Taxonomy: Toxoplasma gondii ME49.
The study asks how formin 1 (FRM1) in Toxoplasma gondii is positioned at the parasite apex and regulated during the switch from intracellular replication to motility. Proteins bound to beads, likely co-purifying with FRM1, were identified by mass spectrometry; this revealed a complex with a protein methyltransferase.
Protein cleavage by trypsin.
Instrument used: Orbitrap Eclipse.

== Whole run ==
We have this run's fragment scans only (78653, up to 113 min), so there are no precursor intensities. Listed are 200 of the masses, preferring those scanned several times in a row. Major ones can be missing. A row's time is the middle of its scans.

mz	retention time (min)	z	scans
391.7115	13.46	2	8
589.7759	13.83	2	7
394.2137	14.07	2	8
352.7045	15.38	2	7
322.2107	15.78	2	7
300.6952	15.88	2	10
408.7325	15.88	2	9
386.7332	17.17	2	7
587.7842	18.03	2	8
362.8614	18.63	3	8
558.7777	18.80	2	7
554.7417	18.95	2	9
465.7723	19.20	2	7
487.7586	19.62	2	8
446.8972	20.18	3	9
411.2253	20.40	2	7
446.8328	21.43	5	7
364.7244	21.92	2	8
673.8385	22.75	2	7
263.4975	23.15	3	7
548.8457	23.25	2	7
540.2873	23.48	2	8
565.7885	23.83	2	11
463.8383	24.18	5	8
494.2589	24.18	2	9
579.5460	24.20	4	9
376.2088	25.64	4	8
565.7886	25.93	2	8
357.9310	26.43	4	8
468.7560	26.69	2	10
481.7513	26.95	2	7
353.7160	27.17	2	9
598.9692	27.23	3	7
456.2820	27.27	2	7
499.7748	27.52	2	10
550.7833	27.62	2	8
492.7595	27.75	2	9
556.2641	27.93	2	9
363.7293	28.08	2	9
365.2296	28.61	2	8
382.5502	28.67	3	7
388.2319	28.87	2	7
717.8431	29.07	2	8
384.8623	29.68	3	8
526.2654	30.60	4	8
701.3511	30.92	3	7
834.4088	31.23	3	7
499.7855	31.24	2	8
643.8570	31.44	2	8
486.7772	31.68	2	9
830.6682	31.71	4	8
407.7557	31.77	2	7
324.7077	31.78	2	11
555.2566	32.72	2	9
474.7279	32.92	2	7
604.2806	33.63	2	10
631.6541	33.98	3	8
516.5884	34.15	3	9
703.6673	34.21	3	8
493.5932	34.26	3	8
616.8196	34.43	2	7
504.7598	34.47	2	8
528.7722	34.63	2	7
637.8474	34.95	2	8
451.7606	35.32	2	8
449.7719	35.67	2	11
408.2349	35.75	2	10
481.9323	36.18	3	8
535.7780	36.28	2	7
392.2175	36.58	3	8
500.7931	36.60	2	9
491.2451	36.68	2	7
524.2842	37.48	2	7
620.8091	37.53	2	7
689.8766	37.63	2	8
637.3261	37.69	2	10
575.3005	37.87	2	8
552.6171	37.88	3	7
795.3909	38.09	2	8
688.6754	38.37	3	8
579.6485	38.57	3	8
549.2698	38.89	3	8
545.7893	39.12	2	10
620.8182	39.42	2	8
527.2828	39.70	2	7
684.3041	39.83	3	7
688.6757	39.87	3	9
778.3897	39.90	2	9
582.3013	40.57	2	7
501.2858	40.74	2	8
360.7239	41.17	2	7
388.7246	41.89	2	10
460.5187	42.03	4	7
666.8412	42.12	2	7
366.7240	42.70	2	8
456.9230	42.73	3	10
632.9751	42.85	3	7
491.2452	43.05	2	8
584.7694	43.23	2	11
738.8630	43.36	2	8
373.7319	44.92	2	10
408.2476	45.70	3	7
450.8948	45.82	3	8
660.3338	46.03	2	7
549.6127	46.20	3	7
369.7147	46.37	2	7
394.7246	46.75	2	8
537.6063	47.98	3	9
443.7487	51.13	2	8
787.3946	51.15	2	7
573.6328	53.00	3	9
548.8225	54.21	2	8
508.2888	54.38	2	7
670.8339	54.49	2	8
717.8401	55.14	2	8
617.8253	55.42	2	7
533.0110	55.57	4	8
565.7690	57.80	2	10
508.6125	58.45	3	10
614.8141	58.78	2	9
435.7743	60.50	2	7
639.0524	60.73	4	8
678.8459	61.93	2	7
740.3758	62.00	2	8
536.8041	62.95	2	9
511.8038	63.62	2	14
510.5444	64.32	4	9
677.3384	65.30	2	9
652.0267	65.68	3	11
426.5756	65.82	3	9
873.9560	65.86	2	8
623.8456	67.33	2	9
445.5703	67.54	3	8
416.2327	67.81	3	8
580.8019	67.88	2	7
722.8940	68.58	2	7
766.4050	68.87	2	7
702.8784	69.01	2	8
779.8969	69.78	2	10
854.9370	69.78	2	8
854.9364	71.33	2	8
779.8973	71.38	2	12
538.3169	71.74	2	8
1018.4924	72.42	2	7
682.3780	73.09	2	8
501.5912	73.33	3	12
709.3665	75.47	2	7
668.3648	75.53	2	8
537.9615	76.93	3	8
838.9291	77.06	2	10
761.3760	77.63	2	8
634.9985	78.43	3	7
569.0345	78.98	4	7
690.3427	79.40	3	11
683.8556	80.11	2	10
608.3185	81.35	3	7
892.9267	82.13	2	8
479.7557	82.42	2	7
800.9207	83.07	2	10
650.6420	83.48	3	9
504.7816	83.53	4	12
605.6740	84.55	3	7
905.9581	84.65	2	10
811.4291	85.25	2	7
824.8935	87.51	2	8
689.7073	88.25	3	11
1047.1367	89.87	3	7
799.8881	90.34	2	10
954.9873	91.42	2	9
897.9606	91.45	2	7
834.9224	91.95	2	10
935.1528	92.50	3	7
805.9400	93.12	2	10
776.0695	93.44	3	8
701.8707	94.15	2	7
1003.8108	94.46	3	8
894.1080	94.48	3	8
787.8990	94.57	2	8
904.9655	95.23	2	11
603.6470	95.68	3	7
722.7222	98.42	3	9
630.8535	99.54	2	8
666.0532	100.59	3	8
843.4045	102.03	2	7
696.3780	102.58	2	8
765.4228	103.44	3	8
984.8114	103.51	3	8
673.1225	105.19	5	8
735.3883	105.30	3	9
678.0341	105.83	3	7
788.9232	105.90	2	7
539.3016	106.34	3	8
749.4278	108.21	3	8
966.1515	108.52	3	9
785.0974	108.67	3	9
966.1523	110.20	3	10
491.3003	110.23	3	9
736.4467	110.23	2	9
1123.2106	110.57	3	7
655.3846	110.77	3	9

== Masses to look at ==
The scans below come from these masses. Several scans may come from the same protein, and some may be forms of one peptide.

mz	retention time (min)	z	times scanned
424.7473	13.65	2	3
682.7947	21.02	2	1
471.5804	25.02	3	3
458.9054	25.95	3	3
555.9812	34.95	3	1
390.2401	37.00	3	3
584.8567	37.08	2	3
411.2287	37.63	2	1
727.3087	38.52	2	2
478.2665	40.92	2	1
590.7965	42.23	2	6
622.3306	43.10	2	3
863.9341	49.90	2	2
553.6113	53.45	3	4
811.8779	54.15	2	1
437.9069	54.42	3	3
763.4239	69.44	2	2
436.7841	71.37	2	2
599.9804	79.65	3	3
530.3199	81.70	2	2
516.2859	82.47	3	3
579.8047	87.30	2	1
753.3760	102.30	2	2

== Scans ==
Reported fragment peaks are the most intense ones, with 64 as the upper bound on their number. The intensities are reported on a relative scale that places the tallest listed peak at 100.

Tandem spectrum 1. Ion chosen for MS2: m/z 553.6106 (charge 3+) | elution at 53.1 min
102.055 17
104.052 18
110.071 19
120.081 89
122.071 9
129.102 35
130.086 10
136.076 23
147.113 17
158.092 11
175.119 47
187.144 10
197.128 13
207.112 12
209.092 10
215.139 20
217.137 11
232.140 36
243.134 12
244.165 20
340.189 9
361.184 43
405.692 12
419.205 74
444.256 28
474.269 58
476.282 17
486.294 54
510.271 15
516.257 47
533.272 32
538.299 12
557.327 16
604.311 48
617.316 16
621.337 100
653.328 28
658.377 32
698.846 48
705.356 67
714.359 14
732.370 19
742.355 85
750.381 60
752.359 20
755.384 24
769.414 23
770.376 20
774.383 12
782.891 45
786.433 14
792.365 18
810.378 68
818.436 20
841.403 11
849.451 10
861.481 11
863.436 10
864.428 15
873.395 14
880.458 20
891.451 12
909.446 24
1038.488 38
Candidates, best first:
1. ASLHTQGDVEFLEGR (prob. 99%)
Peak annotations: y1 at 175.119, y2 at 232.140, y3 at 361.184, y4 at 474.269, y5 at 621.337, y6 at 750.381, y7 at 849.451, b5 at 510.271, b8 at 810.378, b8^2+ at 405.692, b9 at 909.446, b10 at 1038.488, y1-NH3 at 158.092, y5-NH3 at 604.311, y6-H2O at 732.370, b8-H2O at 792.365, a3 at 244.165, internal LE-CO at 215.139, internal LE at 243.134, imm E at 102.055, imm H at 110.071, imm F at 120.081
Probable co-eluting peptide: RFDPPEMQTAPLEK [z=3] - y1 at 147.113, b3 at 419.205, y4 at 486.294, b4 at 516.257, y5 at 557.327, y6 at 658.377, b6 at 742.355, y7 at 786.433, b7 at 873.395

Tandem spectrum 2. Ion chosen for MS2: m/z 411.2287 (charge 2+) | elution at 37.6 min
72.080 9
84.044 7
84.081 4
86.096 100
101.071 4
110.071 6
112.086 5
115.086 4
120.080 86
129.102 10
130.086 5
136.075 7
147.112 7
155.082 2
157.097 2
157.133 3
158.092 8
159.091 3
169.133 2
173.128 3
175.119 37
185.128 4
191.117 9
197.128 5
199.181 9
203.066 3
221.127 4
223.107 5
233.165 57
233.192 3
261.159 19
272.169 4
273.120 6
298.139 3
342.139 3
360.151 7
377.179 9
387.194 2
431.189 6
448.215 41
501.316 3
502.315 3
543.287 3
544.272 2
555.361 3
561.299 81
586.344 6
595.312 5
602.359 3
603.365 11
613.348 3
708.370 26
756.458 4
Candidates, best first:
1. LFLASDR (prob. 95%)
Peak annotations: y1 at 175.119, y3 at 377.179, y4 at 448.215, y5 at 561.299, y6 at 708.370, b2 at 261.159, y1-NH3 at 158.092, y2-NH3 at 273.120, y3-NH3 at 360.151, y4-NH3 at 431.189, y5-H2O at 543.287, y5-NH3 at 544.272, a2 at 233.165, internal LA-CO at 157.133, internal LA at 185.128, internal SD at 203.066, imm L/I at 86.096, imm R-NH3 at 112.086, imm F at 120.080

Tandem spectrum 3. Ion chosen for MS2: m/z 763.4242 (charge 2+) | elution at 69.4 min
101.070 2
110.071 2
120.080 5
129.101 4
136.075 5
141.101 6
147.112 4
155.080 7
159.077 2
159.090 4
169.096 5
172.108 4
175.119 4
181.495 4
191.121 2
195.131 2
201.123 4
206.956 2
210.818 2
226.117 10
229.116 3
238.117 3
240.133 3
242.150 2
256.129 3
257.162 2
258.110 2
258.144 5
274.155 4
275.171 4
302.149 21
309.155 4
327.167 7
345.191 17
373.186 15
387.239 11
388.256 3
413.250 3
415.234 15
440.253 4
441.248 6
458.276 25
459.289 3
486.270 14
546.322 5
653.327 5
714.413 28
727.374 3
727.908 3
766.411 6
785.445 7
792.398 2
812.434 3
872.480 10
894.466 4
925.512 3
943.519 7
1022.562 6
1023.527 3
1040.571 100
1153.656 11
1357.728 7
Candidates, best first:
1. APGFLPASAPASALQK (prob. 99%)
Peak annotations: y1 at 147.112, y2 at 275.171, y3 at 388.256, y4 at 459.289, y5 at 546.322, y7 at 714.413, y8 at 785.445, y9 at 872.480, y10 at 943.519, y11 at 1040.571, y12 at 1153.656, y15^2+ at 727.908, b2 at 169.096, b3 at 226.117, b4 at 373.186, b5 at 486.270, b9 at 812.434, y1-H2O at 129.101, y2-H2O at 257.162, y2-NH3 at 258.144, y10-H2O at 925.512, y11-H2O at 1022.562, a2 at 141.101, a4 at 345.191, a5 at 458.276, internal PG at 155.080, internal AS at 159.077, internal PAS-H2O at 238.117, internal APA at 240.133, internal LQ at 242.150, internal PAS at 256.129, internal PGF at 302.149, internal PASA at 327.167, internal PGFL at 415.234, imm Q at 101.070, imm F at 120.080

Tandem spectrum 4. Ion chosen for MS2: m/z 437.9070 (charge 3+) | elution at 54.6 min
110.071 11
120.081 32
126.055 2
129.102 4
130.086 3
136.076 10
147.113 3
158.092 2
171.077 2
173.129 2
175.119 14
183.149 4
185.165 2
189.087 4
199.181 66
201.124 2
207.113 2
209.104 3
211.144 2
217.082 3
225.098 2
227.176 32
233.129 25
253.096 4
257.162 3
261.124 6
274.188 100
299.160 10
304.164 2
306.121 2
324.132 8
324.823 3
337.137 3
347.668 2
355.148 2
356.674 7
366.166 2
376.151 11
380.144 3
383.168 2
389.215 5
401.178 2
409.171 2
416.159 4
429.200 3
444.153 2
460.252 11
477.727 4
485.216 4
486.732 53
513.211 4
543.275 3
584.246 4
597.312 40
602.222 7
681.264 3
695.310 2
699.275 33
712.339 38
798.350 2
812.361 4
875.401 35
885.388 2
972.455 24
Candidates, best first:
1. LLIPYDHADVR (prob. 99%)
Peak annotations: y1 at 175.119, y2 at 274.188, y3 at 389.215, y4 at 460.252, y5 at 597.312, y5^2+ at 299.160, y6 at 712.339, y6^2+ at 356.674, y7 at 875.401, y8 at 972.455, y8^2+ at 486.732, y8^3+ at 324.823, y9^2+ at 543.275, b2 at 227.176, y1-NH3 at 158.092, y2-NH3 at 257.162, y6-NH3 at 695.310, y6-H2O^2+ at 347.668, y7-H2O^2+ at 429.200, y8-H2O^2+ at 477.727, a2 at 199.181, internal IP-CO at 183.149, internal HA at 209.104, internal IP at 211.144, internal DH-CO at 225.098, internal PY-CO at 233.129, internal DH at 253.096, internal PY at 261.124, internal DHA at 324.132, internal PYD at 376.151, internal YDH at 416.159, internal PYDH at 513.211, internal PYDHA at 584.246, internal PYDHAD at 699.275, imm H at 110.071, imm Y at 136.076

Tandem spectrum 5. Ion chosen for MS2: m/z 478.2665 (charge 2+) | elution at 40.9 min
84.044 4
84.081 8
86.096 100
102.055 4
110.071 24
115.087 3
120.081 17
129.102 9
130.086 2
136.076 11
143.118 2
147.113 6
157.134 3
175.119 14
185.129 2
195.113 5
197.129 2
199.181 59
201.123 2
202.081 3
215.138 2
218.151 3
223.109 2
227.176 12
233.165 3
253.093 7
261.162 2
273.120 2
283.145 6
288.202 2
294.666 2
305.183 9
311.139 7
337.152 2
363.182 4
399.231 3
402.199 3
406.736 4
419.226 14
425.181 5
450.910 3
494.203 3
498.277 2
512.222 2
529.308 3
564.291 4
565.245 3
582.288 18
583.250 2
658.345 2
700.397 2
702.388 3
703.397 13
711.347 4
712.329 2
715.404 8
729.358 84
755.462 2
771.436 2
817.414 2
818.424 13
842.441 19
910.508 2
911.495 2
Candidates, best first:
1. IIFYNSAK (prob. 99%)
Peak annotations: y1 at 147.113, y2 at 218.151, y3 at 305.183, y4 at 419.226, y5 at 582.288, y6 at 729.358, y7 at 842.441, b2 at 227.176, y1-H2O at 129.102, y1-NH3 at 130.086, y2-NH3 at 201.123, y4-NH3 at 402.199, y6-H2O at 711.347, y6-NH3 at 712.329, a2 at 199.181, internal NS at 202.081, internal IF-CO at 233.165, internal IF at 261.162, internal NSA at 273.120, internal FY-CO at 283.145, internal FY at 311.139, internal FYN at 425.181, imm K-NH3 at 84.081, imm L/I at 86.096, imm F at 120.081, imm Y at 136.076

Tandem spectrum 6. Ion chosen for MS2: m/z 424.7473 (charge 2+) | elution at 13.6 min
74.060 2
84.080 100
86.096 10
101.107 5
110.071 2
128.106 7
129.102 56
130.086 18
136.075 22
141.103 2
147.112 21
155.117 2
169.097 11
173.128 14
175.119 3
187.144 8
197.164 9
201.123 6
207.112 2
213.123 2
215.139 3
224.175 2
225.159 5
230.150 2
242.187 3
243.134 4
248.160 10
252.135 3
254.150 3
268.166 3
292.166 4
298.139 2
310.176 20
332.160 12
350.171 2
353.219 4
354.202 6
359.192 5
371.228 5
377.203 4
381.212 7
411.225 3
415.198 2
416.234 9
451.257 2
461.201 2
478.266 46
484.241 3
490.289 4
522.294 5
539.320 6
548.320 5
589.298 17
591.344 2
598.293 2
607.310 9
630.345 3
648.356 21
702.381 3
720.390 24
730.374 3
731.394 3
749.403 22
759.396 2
Candidates, best first:
1. KLEPAYK (prob. 99%)
Peak annotations: y1 at 147.112, y2 at 310.176, y3 at 381.212, y4 at 478.266, y5 at 607.310, y6 at 720.390, b2 at 242.187, b3 at 371.228, b5 at 539.320, b6 at 702.381, y1-H2O at 129.102, y1-NH3 at 130.086, y2-H2O at 292.166, y5-H2O at 589.298, b2-H2O at 224.175, b2-NH3 at 225.159, b3-H2O at 353.219, b3-NH3 at 354.202, b4-NH3 at 451.257, b5-NH3 at 522.294, a1 at 101.107, p-NH3^2+ at 416.234, internal PA-CO at 141.103, internal PA at 169.097, internal LE-CO at 215.139, internal LE at 243.134, internal EPA at 298.139, internal PAY at 332.160, internal LEPA at 411.225, internal EPAY at 461.201, imm K-NH3 at 84.080, imm L/I at 86.096, imm Y at 136.075

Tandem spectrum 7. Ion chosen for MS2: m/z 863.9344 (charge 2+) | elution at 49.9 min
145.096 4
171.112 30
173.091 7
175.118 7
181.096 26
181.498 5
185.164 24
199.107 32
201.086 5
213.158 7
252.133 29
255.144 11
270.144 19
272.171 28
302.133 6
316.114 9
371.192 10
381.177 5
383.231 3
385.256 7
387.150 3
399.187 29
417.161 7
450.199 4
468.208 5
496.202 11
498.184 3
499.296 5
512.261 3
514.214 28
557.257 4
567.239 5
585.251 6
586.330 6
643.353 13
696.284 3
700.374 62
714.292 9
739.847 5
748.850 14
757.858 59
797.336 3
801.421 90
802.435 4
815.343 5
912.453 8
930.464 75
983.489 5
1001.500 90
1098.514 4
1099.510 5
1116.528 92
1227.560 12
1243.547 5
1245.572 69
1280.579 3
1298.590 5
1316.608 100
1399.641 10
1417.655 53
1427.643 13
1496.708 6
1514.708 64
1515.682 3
Candidates, best first:
1. LVPTAEDAETGGSNLPR (prob. 99%)
Peak annotations: y1 at 175.118, y2 at 272.171, y3 at 385.256, y4 at 499.296, y5 at 586.330, y6 at 643.353, y7 at 700.374, y8 at 801.421, y9 at 930.464, y10 at 1001.500, y11 at 1116.528, y12 at 1245.572, y13 at 1316.608, y14 at 1417.655, y15 at 1514.708, y15^2+ at 757.858, b2 at 213.158, y2-NH3 at 255.144, y9-H2O at 912.453, y10-H2O at 983.489, y11-H2O at 1098.514, y11-NH3 at 1099.510, y12-H2O at 1227.560, y13-H2O at 1298.590, y14-H2O at 1399.641, y15-H2O at 1496.708, y15-H2O^2+ at 748.850, a2 at 185.164, internal TA-CO at 145.096, internal PT-CO at 171.112, internal TA at 173.091, internal PT-H2O at 181.096, internal PT at 199.107, internal AE at 201.086, internal PTA-H2O at 252.133, internal PTA at 270.144, internal TAE at 302.133, internal AED at 316.114, internal AEDA at 387.150, internal PTAE at 399.187, internal TAED at 417.161, internal PTAED at 514.214, internal PTAEDA at 585.251

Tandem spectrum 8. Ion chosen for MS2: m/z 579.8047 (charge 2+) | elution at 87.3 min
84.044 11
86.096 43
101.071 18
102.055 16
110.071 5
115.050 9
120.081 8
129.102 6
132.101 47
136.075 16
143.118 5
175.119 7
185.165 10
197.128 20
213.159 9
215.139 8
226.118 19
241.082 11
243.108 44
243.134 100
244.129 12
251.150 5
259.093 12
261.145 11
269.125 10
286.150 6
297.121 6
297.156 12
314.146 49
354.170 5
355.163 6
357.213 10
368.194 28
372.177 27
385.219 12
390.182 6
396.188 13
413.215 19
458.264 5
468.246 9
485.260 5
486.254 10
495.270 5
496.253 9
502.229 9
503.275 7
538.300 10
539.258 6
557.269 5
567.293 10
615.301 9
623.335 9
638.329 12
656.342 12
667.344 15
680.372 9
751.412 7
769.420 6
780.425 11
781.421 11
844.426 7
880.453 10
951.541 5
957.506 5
Candidates, best first:
1. GGQAVGSVLEEL (prob. 99%)
Peak annotations: y1 at 132.101, y2 at 261.145, y3 at 390.182, y4 at 503.275, b2 at 115.050, b3 at 243.108, b4 at 314.146, b5 at 413.215, b7 at 557.269, b8 at 656.342, b9 at 769.420, y2-H2O at 243.134, y3-H2O at 372.177, y4-H2O at 485.260, b4-NH3 at 297.121, b5-NH3 at 396.188, b7-H2O at 539.258, b8-H2O at 638.329, b9-H2O at 751.412, b10-H2O at 880.453, a4 at 286.150, a5 at 385.219, internal VL-CO at 185.165, internal VL at 213.159, internal VGS-H2O at 226.118, internal EE-H2O at 241.082, internal VGS at 244.129, internal EE at 259.093, internal GSVL at 357.213, imm E-H2O at 84.044, imm L/I at 86.096, imm Q at 101.071, imm E at 102.055
Probable co-eluting peptide: HLLMQYGLIEYVTR [z=3] - y1 at 175.119, b2 at 251.150, y4 at 538.300, b5 at 623.335, y5 at 667.344, y6 at 780.425

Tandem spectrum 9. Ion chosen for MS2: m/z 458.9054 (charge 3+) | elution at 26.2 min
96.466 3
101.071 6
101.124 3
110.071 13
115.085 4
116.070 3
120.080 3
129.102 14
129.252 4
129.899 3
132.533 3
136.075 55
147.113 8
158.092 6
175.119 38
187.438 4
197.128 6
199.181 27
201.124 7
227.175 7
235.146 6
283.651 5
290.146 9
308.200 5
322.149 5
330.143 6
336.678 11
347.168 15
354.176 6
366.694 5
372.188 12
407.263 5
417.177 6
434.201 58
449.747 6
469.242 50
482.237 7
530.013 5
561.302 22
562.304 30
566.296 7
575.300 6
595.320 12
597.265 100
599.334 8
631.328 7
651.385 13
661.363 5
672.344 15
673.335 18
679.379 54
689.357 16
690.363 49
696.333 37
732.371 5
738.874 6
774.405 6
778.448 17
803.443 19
Candidates, best first:
1. KNEPPLVYSGDR (prob. 99%)
Peak annotations: y1 at 175.119, y2 at 290.146, y3 at 347.168, y4 at 434.201, y5 at 597.265, y6 at 696.333, b3 at 372.188, b4 at 469.242, b5 at 566.296, b5^2+ at 283.651, b6 at 679.379, b7 at 778.448, y1-NH3 at 158.092, y3-NH3 at 330.143, y4-NH3 at 417.177, b3-H2O at 354.176, b6-H2O at 661.363, a6 at 651.385, internal PPL at 308.200, imm Y at 136.075

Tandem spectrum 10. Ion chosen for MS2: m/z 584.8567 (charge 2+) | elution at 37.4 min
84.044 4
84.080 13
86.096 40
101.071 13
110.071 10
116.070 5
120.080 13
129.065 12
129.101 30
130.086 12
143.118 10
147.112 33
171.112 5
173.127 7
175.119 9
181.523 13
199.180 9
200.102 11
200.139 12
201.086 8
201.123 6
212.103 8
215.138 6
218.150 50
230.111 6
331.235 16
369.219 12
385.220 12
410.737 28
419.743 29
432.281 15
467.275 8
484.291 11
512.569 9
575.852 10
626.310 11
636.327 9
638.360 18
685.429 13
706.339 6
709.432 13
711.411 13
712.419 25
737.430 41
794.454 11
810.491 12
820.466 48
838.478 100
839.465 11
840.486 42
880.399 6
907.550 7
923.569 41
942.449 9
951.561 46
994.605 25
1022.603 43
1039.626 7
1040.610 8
Candidates, best first:
1. LRDVPGVTIAK (prob. 99%)
Peak annotations: y1 at 147.112, y2 at 218.150, y3 at 331.235, y4 at 432.281, y7 at 685.429, b3 at 385.220, b4 at 484.291, b6 at 638.360, b7 at 737.430, b7^2+ at 369.219, b8 at 838.478, b8^2+ at 419.743, b9 at 951.561, b10 at 1022.603, y1-H2O at 129.101, y1-NH3 at 130.086, y2-H2O at 200.139, y2-NH3 at 201.123, b8-H2O at 820.466, b8-H2O^2+ at 410.737, b9-H2O^2+ at 467.275, a7 at 709.432, a9 at 923.569, a10 at 994.605, p-H2O^2+ at 575.852, internal TI at 215.138, imm K-NH3 at 84.080, imm L/I at 86.096

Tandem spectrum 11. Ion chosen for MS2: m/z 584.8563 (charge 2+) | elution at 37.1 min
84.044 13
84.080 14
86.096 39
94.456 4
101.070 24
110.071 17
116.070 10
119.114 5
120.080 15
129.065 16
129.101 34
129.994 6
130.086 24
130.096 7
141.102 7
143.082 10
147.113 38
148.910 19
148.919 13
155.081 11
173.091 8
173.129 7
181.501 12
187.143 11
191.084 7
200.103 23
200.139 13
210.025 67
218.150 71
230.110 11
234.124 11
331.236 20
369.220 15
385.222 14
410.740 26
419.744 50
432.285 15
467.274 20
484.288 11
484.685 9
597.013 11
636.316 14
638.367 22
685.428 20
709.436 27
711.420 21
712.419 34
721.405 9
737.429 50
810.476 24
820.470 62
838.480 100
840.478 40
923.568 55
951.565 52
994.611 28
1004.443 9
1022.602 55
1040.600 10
The same precursor as scan 10 and at about the same time. Shared peaks include scan 10's b8^2+, b9, b10, y1, y2, y3, y4 and y7.
Candidates, best first:
1. LRDVPGVTIAK (prob. 99%)
Peak annotations: y1 at 147.113, y2 at 218.150, y3 at 331.236, y4 at 432.285, y7 at 685.428, b3 at 385.222, b4 at 484.288, b6 at 638.367, b7 at 737.429, b7^2+ at 369.220, b8 at 838.480, b8^2+ at 419.744, b9 at 951.565, b10 at 1022.602, y1-H2O at 129.101, y1-NH3 at 130.086, y2-H2O at 200.139, b8-H2O at 820.470, b8-H2O^2+ at 410.740, b9-H2O^2+ at 467.274, a7 at 709.436, a9 at 923.568, a10 at 994.611, internal PG at 155.081, imm K-NH3 at 84.080, imm L/I at 86.096

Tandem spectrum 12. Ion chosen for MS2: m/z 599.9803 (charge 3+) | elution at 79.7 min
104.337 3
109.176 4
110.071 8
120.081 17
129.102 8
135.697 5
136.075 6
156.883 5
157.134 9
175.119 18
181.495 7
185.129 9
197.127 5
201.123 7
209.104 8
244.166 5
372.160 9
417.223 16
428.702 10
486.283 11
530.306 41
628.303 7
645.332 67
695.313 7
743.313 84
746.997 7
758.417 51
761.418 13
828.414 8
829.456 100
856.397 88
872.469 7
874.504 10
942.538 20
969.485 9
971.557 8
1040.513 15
Candidates, best first:
1. AHFDTGNLLALDLQNR (prob. 99%)
Peak annotations: y1 at 175.119, y3 at 417.223, y4 at 530.306, y5 at 645.332, y6 at 758.417, y7 at 829.456, y8 at 942.538, b2 at 209.104, b7 at 743.313, b7^2+ at 372.160, b8 at 856.397, b8^2+ at 428.702, b9 at 969.485, b10 at 1040.513, y5-NH3 at 628.303, internal LA-CO at 157.134, internal LA at 185.129, imm H at 110.071, imm F at 120.081

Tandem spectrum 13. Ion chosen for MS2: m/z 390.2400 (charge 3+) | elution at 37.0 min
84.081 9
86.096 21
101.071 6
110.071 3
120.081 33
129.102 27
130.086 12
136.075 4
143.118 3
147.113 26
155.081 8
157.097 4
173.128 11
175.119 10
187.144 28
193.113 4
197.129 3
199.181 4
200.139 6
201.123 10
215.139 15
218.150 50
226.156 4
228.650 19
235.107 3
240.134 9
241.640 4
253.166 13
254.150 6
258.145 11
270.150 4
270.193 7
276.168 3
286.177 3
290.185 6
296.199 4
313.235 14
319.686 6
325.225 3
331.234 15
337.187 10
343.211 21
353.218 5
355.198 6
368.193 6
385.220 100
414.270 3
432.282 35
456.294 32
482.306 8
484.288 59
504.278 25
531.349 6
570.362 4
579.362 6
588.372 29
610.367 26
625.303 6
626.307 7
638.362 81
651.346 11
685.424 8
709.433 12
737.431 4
Same neutral mass as scan 11, at another charge and at about the same time. Recurring here: that scan's b4, b6, b7, y1, y2, y3, y4 and y7.
Candidates, best first:
1. LRDVPGVTIAK (prob. 99%)
Peak annotations: y1 at 147.113, y2 at 218.150, y3 at 331.234, y4 at 432.282, y5 at 531.349, y6 at 588.372, y7 at 685.424, b2 at 270.193, b3 at 385.220, b3^2+ at 193.113, b4 at 484.288, b6 at 638.362, b6^2+ at 319.686, b7 at 737.431, y1-H2O at 129.102, y1-NH3 at 130.086, y2-H2O at 200.139, y2-NH3 at 201.123, y4-H2O at 414.270, y6-H2O at 570.362, y6-NH3^2+ at 286.177, b2-NH3 at 253.166, b3-NH3 at 368.193, a4 at 456.294, a6 at 610.367, a7 at 709.433, internal PG at 155.081, internal GV at 157.097, internal TI-CO at 187.144, internal VP at 197.129, internal TI at 215.139, internal GVT-H2O at 240.134, internal VPG at 254.150, internal GVT at 258.145, internal VPGV at 353.218, internal PGVT at 355.198, imm K-NH3 at 84.081, imm L/I at 86.096

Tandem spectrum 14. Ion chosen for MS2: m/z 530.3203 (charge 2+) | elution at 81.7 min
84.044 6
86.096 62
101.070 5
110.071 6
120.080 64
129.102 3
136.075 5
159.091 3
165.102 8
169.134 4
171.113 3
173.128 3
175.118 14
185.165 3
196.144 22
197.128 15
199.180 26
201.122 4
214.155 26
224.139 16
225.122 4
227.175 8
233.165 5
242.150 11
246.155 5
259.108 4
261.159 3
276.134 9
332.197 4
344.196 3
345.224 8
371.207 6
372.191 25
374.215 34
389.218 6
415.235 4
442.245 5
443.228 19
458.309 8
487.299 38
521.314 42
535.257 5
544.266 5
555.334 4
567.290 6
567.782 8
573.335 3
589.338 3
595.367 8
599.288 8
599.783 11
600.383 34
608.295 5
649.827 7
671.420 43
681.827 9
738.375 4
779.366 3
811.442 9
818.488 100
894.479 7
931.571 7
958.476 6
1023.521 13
Candidates, best first:
1. QLFALLGAAR (prob. 99%)
Peak annotations: y1 at 175.118, y2 at 246.155, y4 at 374.215, y5 at 487.299, y6 at 600.383, y7 at 671.420, y8 at 818.488, y9 at 931.571, b2 at 242.150, b3 at 389.218, b5 at 573.335, b2-H2O at 224.139, b2-NH3 at 225.122, b3-H2O at 371.207, b3-NH3 at 372.191, b4-H2O at 442.245, b4-NH3 at 443.228, b5-H2O at 555.334, a1 at 101.070, a2 at 214.155, p-H2O^2+ at 521.314, internal LG at 171.113, internal LL-CO at 199.180, internal LL at 227.175, internal LF-CO at 233.165, internal LF at 261.159, internal LFA at 332.197, imm Q-NH3 at 84.044, imm L/I at 86.096, imm F at 120.080

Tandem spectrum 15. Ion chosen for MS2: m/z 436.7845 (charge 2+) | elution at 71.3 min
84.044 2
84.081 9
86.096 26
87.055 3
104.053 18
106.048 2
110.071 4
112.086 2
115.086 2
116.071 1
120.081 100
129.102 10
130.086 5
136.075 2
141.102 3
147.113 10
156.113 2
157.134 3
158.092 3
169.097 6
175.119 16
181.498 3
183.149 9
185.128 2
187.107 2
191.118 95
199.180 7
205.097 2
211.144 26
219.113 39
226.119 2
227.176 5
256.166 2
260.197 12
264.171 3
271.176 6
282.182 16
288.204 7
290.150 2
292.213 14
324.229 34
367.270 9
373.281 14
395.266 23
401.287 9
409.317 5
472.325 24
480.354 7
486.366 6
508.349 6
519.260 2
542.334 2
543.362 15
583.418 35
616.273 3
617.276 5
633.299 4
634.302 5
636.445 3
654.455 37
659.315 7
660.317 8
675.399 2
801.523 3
Candidates, best first:
1. AFAPLLIK (prob. 99%)
Peak annotations: y1 at 147.113, y2 at 260.197, y3 at 373.281, y4 at 486.366, y5 at 583.418, y5^2+ at 292.213, y6 at 654.455, y7 at 801.523, b2 at 219.113, b3 at 290.150, y1-H2O at 129.102, y1-NH3 at 130.086, a2 at 191.118, internal AP-CO at 141.102, internal AP at 169.097, internal PL-CO at 183.149, internal LL-CO at 199.180, internal PL at 211.144, internal LL at 227.176, internal APL at 282.182, internal PLL at 324.229, internal APLL at 395.266, imm K-NH3 at 84.081, imm L/I at 86.096, imm F at 120.081
Probable co-eluting peptide: DKGFANMAALIR [z=3] - y1 at 175.119, y2 at 288.204, y3 at 401.287, y4 at 472.325, b5 at 519.260, y5 at 543.362, b6 at 633.299

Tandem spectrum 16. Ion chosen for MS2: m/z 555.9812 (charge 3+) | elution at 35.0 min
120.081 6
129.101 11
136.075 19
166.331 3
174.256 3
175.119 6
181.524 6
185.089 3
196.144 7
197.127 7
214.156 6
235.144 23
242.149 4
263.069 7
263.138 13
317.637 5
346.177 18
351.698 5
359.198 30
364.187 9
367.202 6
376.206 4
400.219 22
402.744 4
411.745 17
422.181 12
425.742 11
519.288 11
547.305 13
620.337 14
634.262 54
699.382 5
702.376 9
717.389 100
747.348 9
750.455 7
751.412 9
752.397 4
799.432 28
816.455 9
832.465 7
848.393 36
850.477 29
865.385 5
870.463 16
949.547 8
Candidates, best first:
1. HKVTVEGVVPTSASVR (prob. 90%)
Peak annotations: y1 at 175.119, y5 at 519.288, y6 at 620.337, y7 at 717.389, y7^2+ at 359.198, y8 at 816.455, b7 at 751.412, b7^2+ at 376.206, b8 at 850.477, b8^2+ at 425.742, b9 at 949.547, y7-H2O at 699.382, y8-NH3 at 799.432, y8-NH3^2+ at 400.219, b7-H2O^2+ at 367.202, b8-H2O at 832.465, internal VP at 197.127

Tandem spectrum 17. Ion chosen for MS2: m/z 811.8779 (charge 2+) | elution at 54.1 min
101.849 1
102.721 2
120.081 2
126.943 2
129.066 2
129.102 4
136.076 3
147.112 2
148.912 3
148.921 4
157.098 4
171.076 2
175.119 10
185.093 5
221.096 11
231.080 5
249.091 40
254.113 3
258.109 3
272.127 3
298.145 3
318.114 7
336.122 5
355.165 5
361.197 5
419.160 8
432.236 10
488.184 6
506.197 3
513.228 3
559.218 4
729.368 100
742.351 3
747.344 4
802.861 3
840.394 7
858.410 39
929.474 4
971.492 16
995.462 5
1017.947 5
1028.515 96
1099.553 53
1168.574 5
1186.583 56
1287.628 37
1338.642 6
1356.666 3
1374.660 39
Candidates, best first:
1. M[+15.9949]TSTSAGLEPAEAWR (prob. 99%)
Peak annotations: y1 at 175.119, y2 at 361.197, y3 at 432.236, y6 at 729.368, y7 at 858.410, y8 at 971.492, y9 at 1028.515, y10 at 1099.553, y11 at 1186.583, y12 at 1287.628, y13 at 1374.660, b2 at 249.091, b3 at 336.122, y7-H2O at 840.394, y11-H2O at 1168.574, b2-CH4SO at 185.093, b2-H2O at 231.080, b3-H2O at 318.114, b4-H2O at 419.160, a2 at 221.096, internal AG at 129.066

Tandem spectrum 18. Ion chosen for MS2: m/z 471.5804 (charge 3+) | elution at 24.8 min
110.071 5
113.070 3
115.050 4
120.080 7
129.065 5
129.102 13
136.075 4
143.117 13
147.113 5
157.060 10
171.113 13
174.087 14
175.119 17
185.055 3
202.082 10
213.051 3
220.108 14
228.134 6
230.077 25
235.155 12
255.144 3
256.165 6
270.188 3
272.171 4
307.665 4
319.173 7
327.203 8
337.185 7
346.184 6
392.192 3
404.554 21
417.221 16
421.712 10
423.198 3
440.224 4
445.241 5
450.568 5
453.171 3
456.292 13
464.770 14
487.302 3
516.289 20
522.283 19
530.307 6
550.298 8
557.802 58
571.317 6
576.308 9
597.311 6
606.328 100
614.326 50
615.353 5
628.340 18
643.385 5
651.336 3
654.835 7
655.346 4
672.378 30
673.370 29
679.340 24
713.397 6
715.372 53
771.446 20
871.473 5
Candidates, best first:
1. NSPADRVPGSISGR (prob. 99%)
Peak annotations: y1 at 175.119, y3 at 319.173, y6 at 576.308, y7 at 673.370, y7^2+ at 337.185, y9^2+ at 464.770, y10^2+ at 522.283, y11^2+ at 557.802, y12^2+ at 606.328, y12^3+ at 404.554, b2 at 202.082, y7-H2O at 655.346, b2-NH3 at 185.055, a2 at 174.087, internal PADR at 440.224

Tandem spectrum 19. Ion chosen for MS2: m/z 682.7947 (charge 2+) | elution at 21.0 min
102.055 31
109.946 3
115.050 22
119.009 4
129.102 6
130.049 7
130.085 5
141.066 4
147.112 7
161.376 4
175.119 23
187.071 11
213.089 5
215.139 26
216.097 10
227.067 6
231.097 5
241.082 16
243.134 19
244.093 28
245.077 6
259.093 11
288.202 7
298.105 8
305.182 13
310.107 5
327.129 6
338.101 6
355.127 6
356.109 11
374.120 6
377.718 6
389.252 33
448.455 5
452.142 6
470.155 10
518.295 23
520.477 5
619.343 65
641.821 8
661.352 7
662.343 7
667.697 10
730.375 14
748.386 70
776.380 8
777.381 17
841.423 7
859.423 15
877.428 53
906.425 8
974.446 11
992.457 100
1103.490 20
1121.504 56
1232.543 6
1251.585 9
Candidates, best first:
1. GGEEDEETETLR (prob. 99%)
Peak annotations: y1 at 175.119, y2 at 288.202, y3 at 389.252, y4 at 518.295, y5 at 619.343, y6 at 748.386, y7 at 877.428, y8 at 992.457, y9 at 1121.504, b2 at 115.050, b3 at 244.093, y6-H2O at 730.375, y7-H2O at 859.423, y8-H2O at 974.446, y9-H2O at 1103.490, y10-H2O at 1232.543, b4-H2O at 355.127, b5-H2O at 470.155, a3 at 216.097, internal GE at 187.071, internal ET-H2O at 213.089, internal TL at 215.139, internal ED-H2O at 227.067, internal ET at 231.097, internal EE-H2O at 241.082, internal ED at 245.077, internal EE at 259.093, internal EED-H2O at 356.109, internal EED at 374.120, imm E at 102.055

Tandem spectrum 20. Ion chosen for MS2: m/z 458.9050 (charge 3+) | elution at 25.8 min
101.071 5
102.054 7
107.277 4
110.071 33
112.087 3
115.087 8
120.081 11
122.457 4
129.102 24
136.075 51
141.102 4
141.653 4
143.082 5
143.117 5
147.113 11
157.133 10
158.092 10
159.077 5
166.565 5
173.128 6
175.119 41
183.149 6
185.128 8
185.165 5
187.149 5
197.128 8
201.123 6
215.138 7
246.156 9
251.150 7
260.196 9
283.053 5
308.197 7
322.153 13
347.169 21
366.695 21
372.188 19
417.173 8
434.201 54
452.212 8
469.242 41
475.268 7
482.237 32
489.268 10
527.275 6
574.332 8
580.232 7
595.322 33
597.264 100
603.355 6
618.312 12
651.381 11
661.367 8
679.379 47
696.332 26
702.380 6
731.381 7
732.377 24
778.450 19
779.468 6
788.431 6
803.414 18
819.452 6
Same precursor as scan 9 and at about the same time. Shared peaks include scan 9's b4, b6, b7, y1, y3, y4, y5 and y6.
Candidates, best first:
1. KNEPPLVYSGDR (prob. 99%)
Peak annotations: y1 at 175.119, y3 at 347.169, y4 at 434.201, y5 at 597.264, y6 at 696.332, b3 at 372.188, b4 at 469.242, b6 at 679.379, b7 at 778.450, y1-NH3 at 158.092, y4-NH3 at 417.173, y5-NH3 at 580.232, b4-NH3 at 452.212, b6-H2O at 661.367, a6 at 651.381, internal PPL at 308.197, imm E at 102.054, imm R-NH3 at 112.087, imm Y at 136.075

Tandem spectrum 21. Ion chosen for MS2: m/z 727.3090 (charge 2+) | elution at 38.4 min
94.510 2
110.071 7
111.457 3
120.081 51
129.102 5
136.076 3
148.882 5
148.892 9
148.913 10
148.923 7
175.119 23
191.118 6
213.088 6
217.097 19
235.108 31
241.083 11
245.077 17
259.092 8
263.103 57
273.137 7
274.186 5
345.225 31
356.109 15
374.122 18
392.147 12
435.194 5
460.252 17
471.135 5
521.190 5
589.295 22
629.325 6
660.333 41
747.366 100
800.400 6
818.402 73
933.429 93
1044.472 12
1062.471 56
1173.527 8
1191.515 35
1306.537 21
Candidates, best first:
1. FDEEDASAEDAVR (prob. 99%)
Peak annotations: y1 at 175.119, y2 at 274.186, y3 at 345.225, y4 at 460.252, y5 at 589.295, y6 at 660.333, y7 at 747.366, y8 at 818.402, y9 at 933.429, y10 at 1062.471, y11 at 1191.515, y12 at 1306.537, b2 at 263.103, b3 at 392.147, b4 at 521.190, a2 at 235.108, internal EE-H2O at 241.083, internal DE at 245.077, internal EE at 259.092, internal DEE-H2O at 356.109, internal DEE at 374.122, imm F at 120.081

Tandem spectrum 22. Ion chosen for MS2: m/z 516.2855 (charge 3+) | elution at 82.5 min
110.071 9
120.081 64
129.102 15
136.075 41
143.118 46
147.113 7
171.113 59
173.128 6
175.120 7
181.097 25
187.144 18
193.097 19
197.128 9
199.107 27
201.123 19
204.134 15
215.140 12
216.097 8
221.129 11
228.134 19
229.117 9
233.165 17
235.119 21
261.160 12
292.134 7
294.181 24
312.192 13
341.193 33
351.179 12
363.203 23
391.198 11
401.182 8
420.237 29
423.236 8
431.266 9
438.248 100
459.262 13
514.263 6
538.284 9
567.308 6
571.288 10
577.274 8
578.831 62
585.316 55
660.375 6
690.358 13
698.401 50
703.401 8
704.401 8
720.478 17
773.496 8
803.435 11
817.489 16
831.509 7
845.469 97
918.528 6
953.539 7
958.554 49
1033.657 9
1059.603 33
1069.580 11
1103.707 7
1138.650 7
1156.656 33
Candidates, best first:
1. VAGYPTIFLFPHGK (prob. 99%)
Peak annotations: y1 at 147.113, y2 at 204.134, y3 at 341.193, y4 at 438.248, y5 at 585.316, y6 at 698.401, y7 at 845.469, y7^2+ at 423.236, y8 at 958.554, y9 at 1059.603, y10 at 1156.656, y10^2+ at 578.831, b2 at 171.113, b3 at 228.134, b4 at 391.198, y1-H2O at 129.102, y4-H2O at 420.237, y10-H2O at 1138.650, b6-H2O at 571.288, a2 at 143.118, a4 at 363.203, internal PT-H2O at 181.097, internal TI-CO at 187.144, internal TI-H2O at 197.128, internal PT at 199.107, internal TI at 215.140, internal IF-CO at 233.165, internal PH at 235.119, internal IF at 261.160, internal PTI-H2O at 294.181, internal PTI at 312.192, internal PTIF at 459.262, imm H at 110.071, imm F at 120.081, imm Y at 136.075

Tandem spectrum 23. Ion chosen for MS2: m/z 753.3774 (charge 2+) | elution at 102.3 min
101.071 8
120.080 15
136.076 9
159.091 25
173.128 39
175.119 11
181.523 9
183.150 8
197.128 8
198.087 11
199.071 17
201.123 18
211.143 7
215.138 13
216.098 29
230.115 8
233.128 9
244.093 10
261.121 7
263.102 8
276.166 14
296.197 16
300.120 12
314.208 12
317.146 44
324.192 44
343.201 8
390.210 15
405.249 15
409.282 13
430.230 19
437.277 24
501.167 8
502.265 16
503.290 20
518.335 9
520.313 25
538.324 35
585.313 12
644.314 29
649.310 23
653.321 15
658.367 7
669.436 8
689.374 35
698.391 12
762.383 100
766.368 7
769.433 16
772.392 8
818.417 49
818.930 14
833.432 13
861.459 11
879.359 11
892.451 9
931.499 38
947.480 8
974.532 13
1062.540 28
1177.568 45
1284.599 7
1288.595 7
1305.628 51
Candidates, best first:
1. TVQDMLEWLQSR (prob. 99%)
Peak annotations: y1 at 175.119, y3 at 390.210, y4 at 503.290, y5 at 689.374, y6 at 818.417, y7 at 931.499, y8 at 1062.540, y9 at 1177.568, y10 at 1305.628, y10^2+ at 653.321, b2 at 201.123, y10-NH3 at 1288.595, y10-H2O^2+ at 644.314, a2 at 173.128, imm Q at 101.071, imm W at 159.091
Probable co-eluting peptide: FDVELDC[+57.0215]PPPIIVPYPETR [z=3] - b2 at 263.102, y2 at 276.166, y4 at 502.265, y6 at 762.383, b7 at 879.359, y8 at 974.532

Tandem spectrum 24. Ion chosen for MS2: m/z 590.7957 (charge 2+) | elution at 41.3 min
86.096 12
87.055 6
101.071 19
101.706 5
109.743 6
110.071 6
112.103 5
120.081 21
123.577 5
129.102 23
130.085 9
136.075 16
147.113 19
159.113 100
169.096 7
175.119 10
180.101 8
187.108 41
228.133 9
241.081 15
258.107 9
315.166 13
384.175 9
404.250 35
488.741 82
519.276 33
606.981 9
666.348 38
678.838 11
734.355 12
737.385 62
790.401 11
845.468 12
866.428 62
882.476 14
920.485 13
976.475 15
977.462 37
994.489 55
Candidates, best first:
1. SVQEAFDASVK (prob. 99%)
Peak annotations: y1 at 147.113, y4 at 404.250, y5 at 519.276, y6 at 666.348, y7 at 737.385, y8 at 866.428, y9 at 994.489, b2 at 187.108, b3 at 315.166, y1-H2O at 129.102, y1-NH3 at 130.085, y9-H2O at 976.475, y9-NH3 at 977.462, y9-H2O^2+ at 488.741, b2-H2O at 169.096, a2 at 159.113, internal VQ at 228.133, internal QE at 258.107, imm Q at 101.071, imm F at 120.081

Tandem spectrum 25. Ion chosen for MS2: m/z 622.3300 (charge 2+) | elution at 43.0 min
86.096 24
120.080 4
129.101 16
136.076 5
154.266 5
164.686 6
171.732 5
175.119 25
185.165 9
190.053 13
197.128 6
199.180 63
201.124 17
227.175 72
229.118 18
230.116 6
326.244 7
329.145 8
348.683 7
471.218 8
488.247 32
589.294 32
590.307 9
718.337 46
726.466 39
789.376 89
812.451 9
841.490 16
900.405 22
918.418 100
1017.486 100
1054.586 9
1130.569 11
Candidates, best first:
1. LLVEAETPTDR (prob. 99%)
Peak annotations: y1 at 175.119, y4 at 488.247, y5 at 589.294, y6 at 718.337, y7 at 789.376, y8 at 918.418, y9 at 1017.486, y10 at 1130.569, b2 at 227.175, b3 at 326.244, y4-NH3 at 471.218, y8-H2O at 900.405, a2 at 199.180, internal VE-CO at 201.124, internal VE at 229.118, imm L/I at 86.096

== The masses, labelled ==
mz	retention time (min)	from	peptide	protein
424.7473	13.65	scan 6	KLEPAYK	protein disulfide-isomerase (A0A125YVC1)
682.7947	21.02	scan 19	GGEEDEETETLR	CRAL/TRIO domain-containing protein (S8FEB8)
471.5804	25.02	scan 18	NSPADRVPGSISGR	CRAL/TRIO domain-containing protein (S8FEB8)
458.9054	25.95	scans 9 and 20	KNEPPLVYSGDR	protein disulfide-isomerase (A0A125YVC1)
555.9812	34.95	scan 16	HKVTVEGVVPTSASVR	CRAL/TRIO domain-containing protein (S8FEB8)
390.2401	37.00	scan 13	LRDVPGVTIAK	protein disulfide-isomerase (A0A125YVC1)
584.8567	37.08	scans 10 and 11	LRDVPGVTIAK	protein disulfide-isomerase (A0A125YVC1)
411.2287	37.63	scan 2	LFLASDR	CRAL/TRIO domain-containing protein (S8FEB8)
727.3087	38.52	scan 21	FDEEDASAEDAVR	CRAL/TRIO domain-containing protein (S8FEB8)
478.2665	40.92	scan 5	IIFYNSAK	CRAL/TRIO domain-containing protein (S8FEB8)
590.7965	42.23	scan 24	SVQEAFDASVK	CRAL/TRIO domain-containing protein (S8FEB8)
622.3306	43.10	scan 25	LLVEAETPTDR	CRAL/TRIO domain-containing protein (S8FEB8)
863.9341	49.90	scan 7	LVPTAEDAETGGSNLPR	CRAL/TRIO domain-containing protein (S8FEB8)
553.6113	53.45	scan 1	ASLHTQGDVEFLEGR	CRAL/TRIO domain-containing protein (S8FEB8)
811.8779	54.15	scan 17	M[+15.9949]TSTSAGLEPAEAWR	CRAL/TRIO domain-containing protein (S8FEB8)
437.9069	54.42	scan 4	LLIPYDHADVR	CRAL/TRIO domain-containing protein (S8FEB8)
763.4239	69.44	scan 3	APGFLPASAPASALQK	CRAL/TRIO domain-containing protein (S8FEB8)
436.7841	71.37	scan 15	AFAPLLIK	CRAL/TRIO domain-containing protein (S8FEB8)
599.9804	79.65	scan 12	AHFDTGNLLALDLQNR	protein disulfide-isomerase (A0A125YVC1)
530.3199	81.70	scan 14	QLFALLGAAR	CRAL/TRIO domain-containing protein (S8FEB8)
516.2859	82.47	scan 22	VAGYPTIFLFPHGK	protein disulfide-isomerase (A0A125YVC1)
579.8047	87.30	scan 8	GGQAVGSVLEEL	protein disulfide-isomerase (A0A125YVC1)
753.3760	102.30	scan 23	TVQDMLEWLQSR	protein disulfide-isomerase (A0A125YVC1)

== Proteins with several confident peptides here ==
- Scans 1, 2, 3, 4, 5, 7, 14, 15, 16, 17, 18, 19, 21, 24 and 25: 15 peptides of CRAL/TRIO domain-containing protein (TGME49_297180, S8FEB8). These scans cover residues 27-37, 43-57, 98-112, 127-139, 154-169, 245-269, 300-306, 475-482, 484-491, 568-583, 596-605, 608-624, 645-656 and 800-810 of its 871 residues.
- Scans 6, 8, 9, 10, 11, 12, 13, 20, 22 and 23: 7 peptides of protein disulfide-isomerase (TGME49_224060, A0A125YVC1). These scans cover residues 519-525, 531-541, 554-591 and 595-622 of its 622 residues.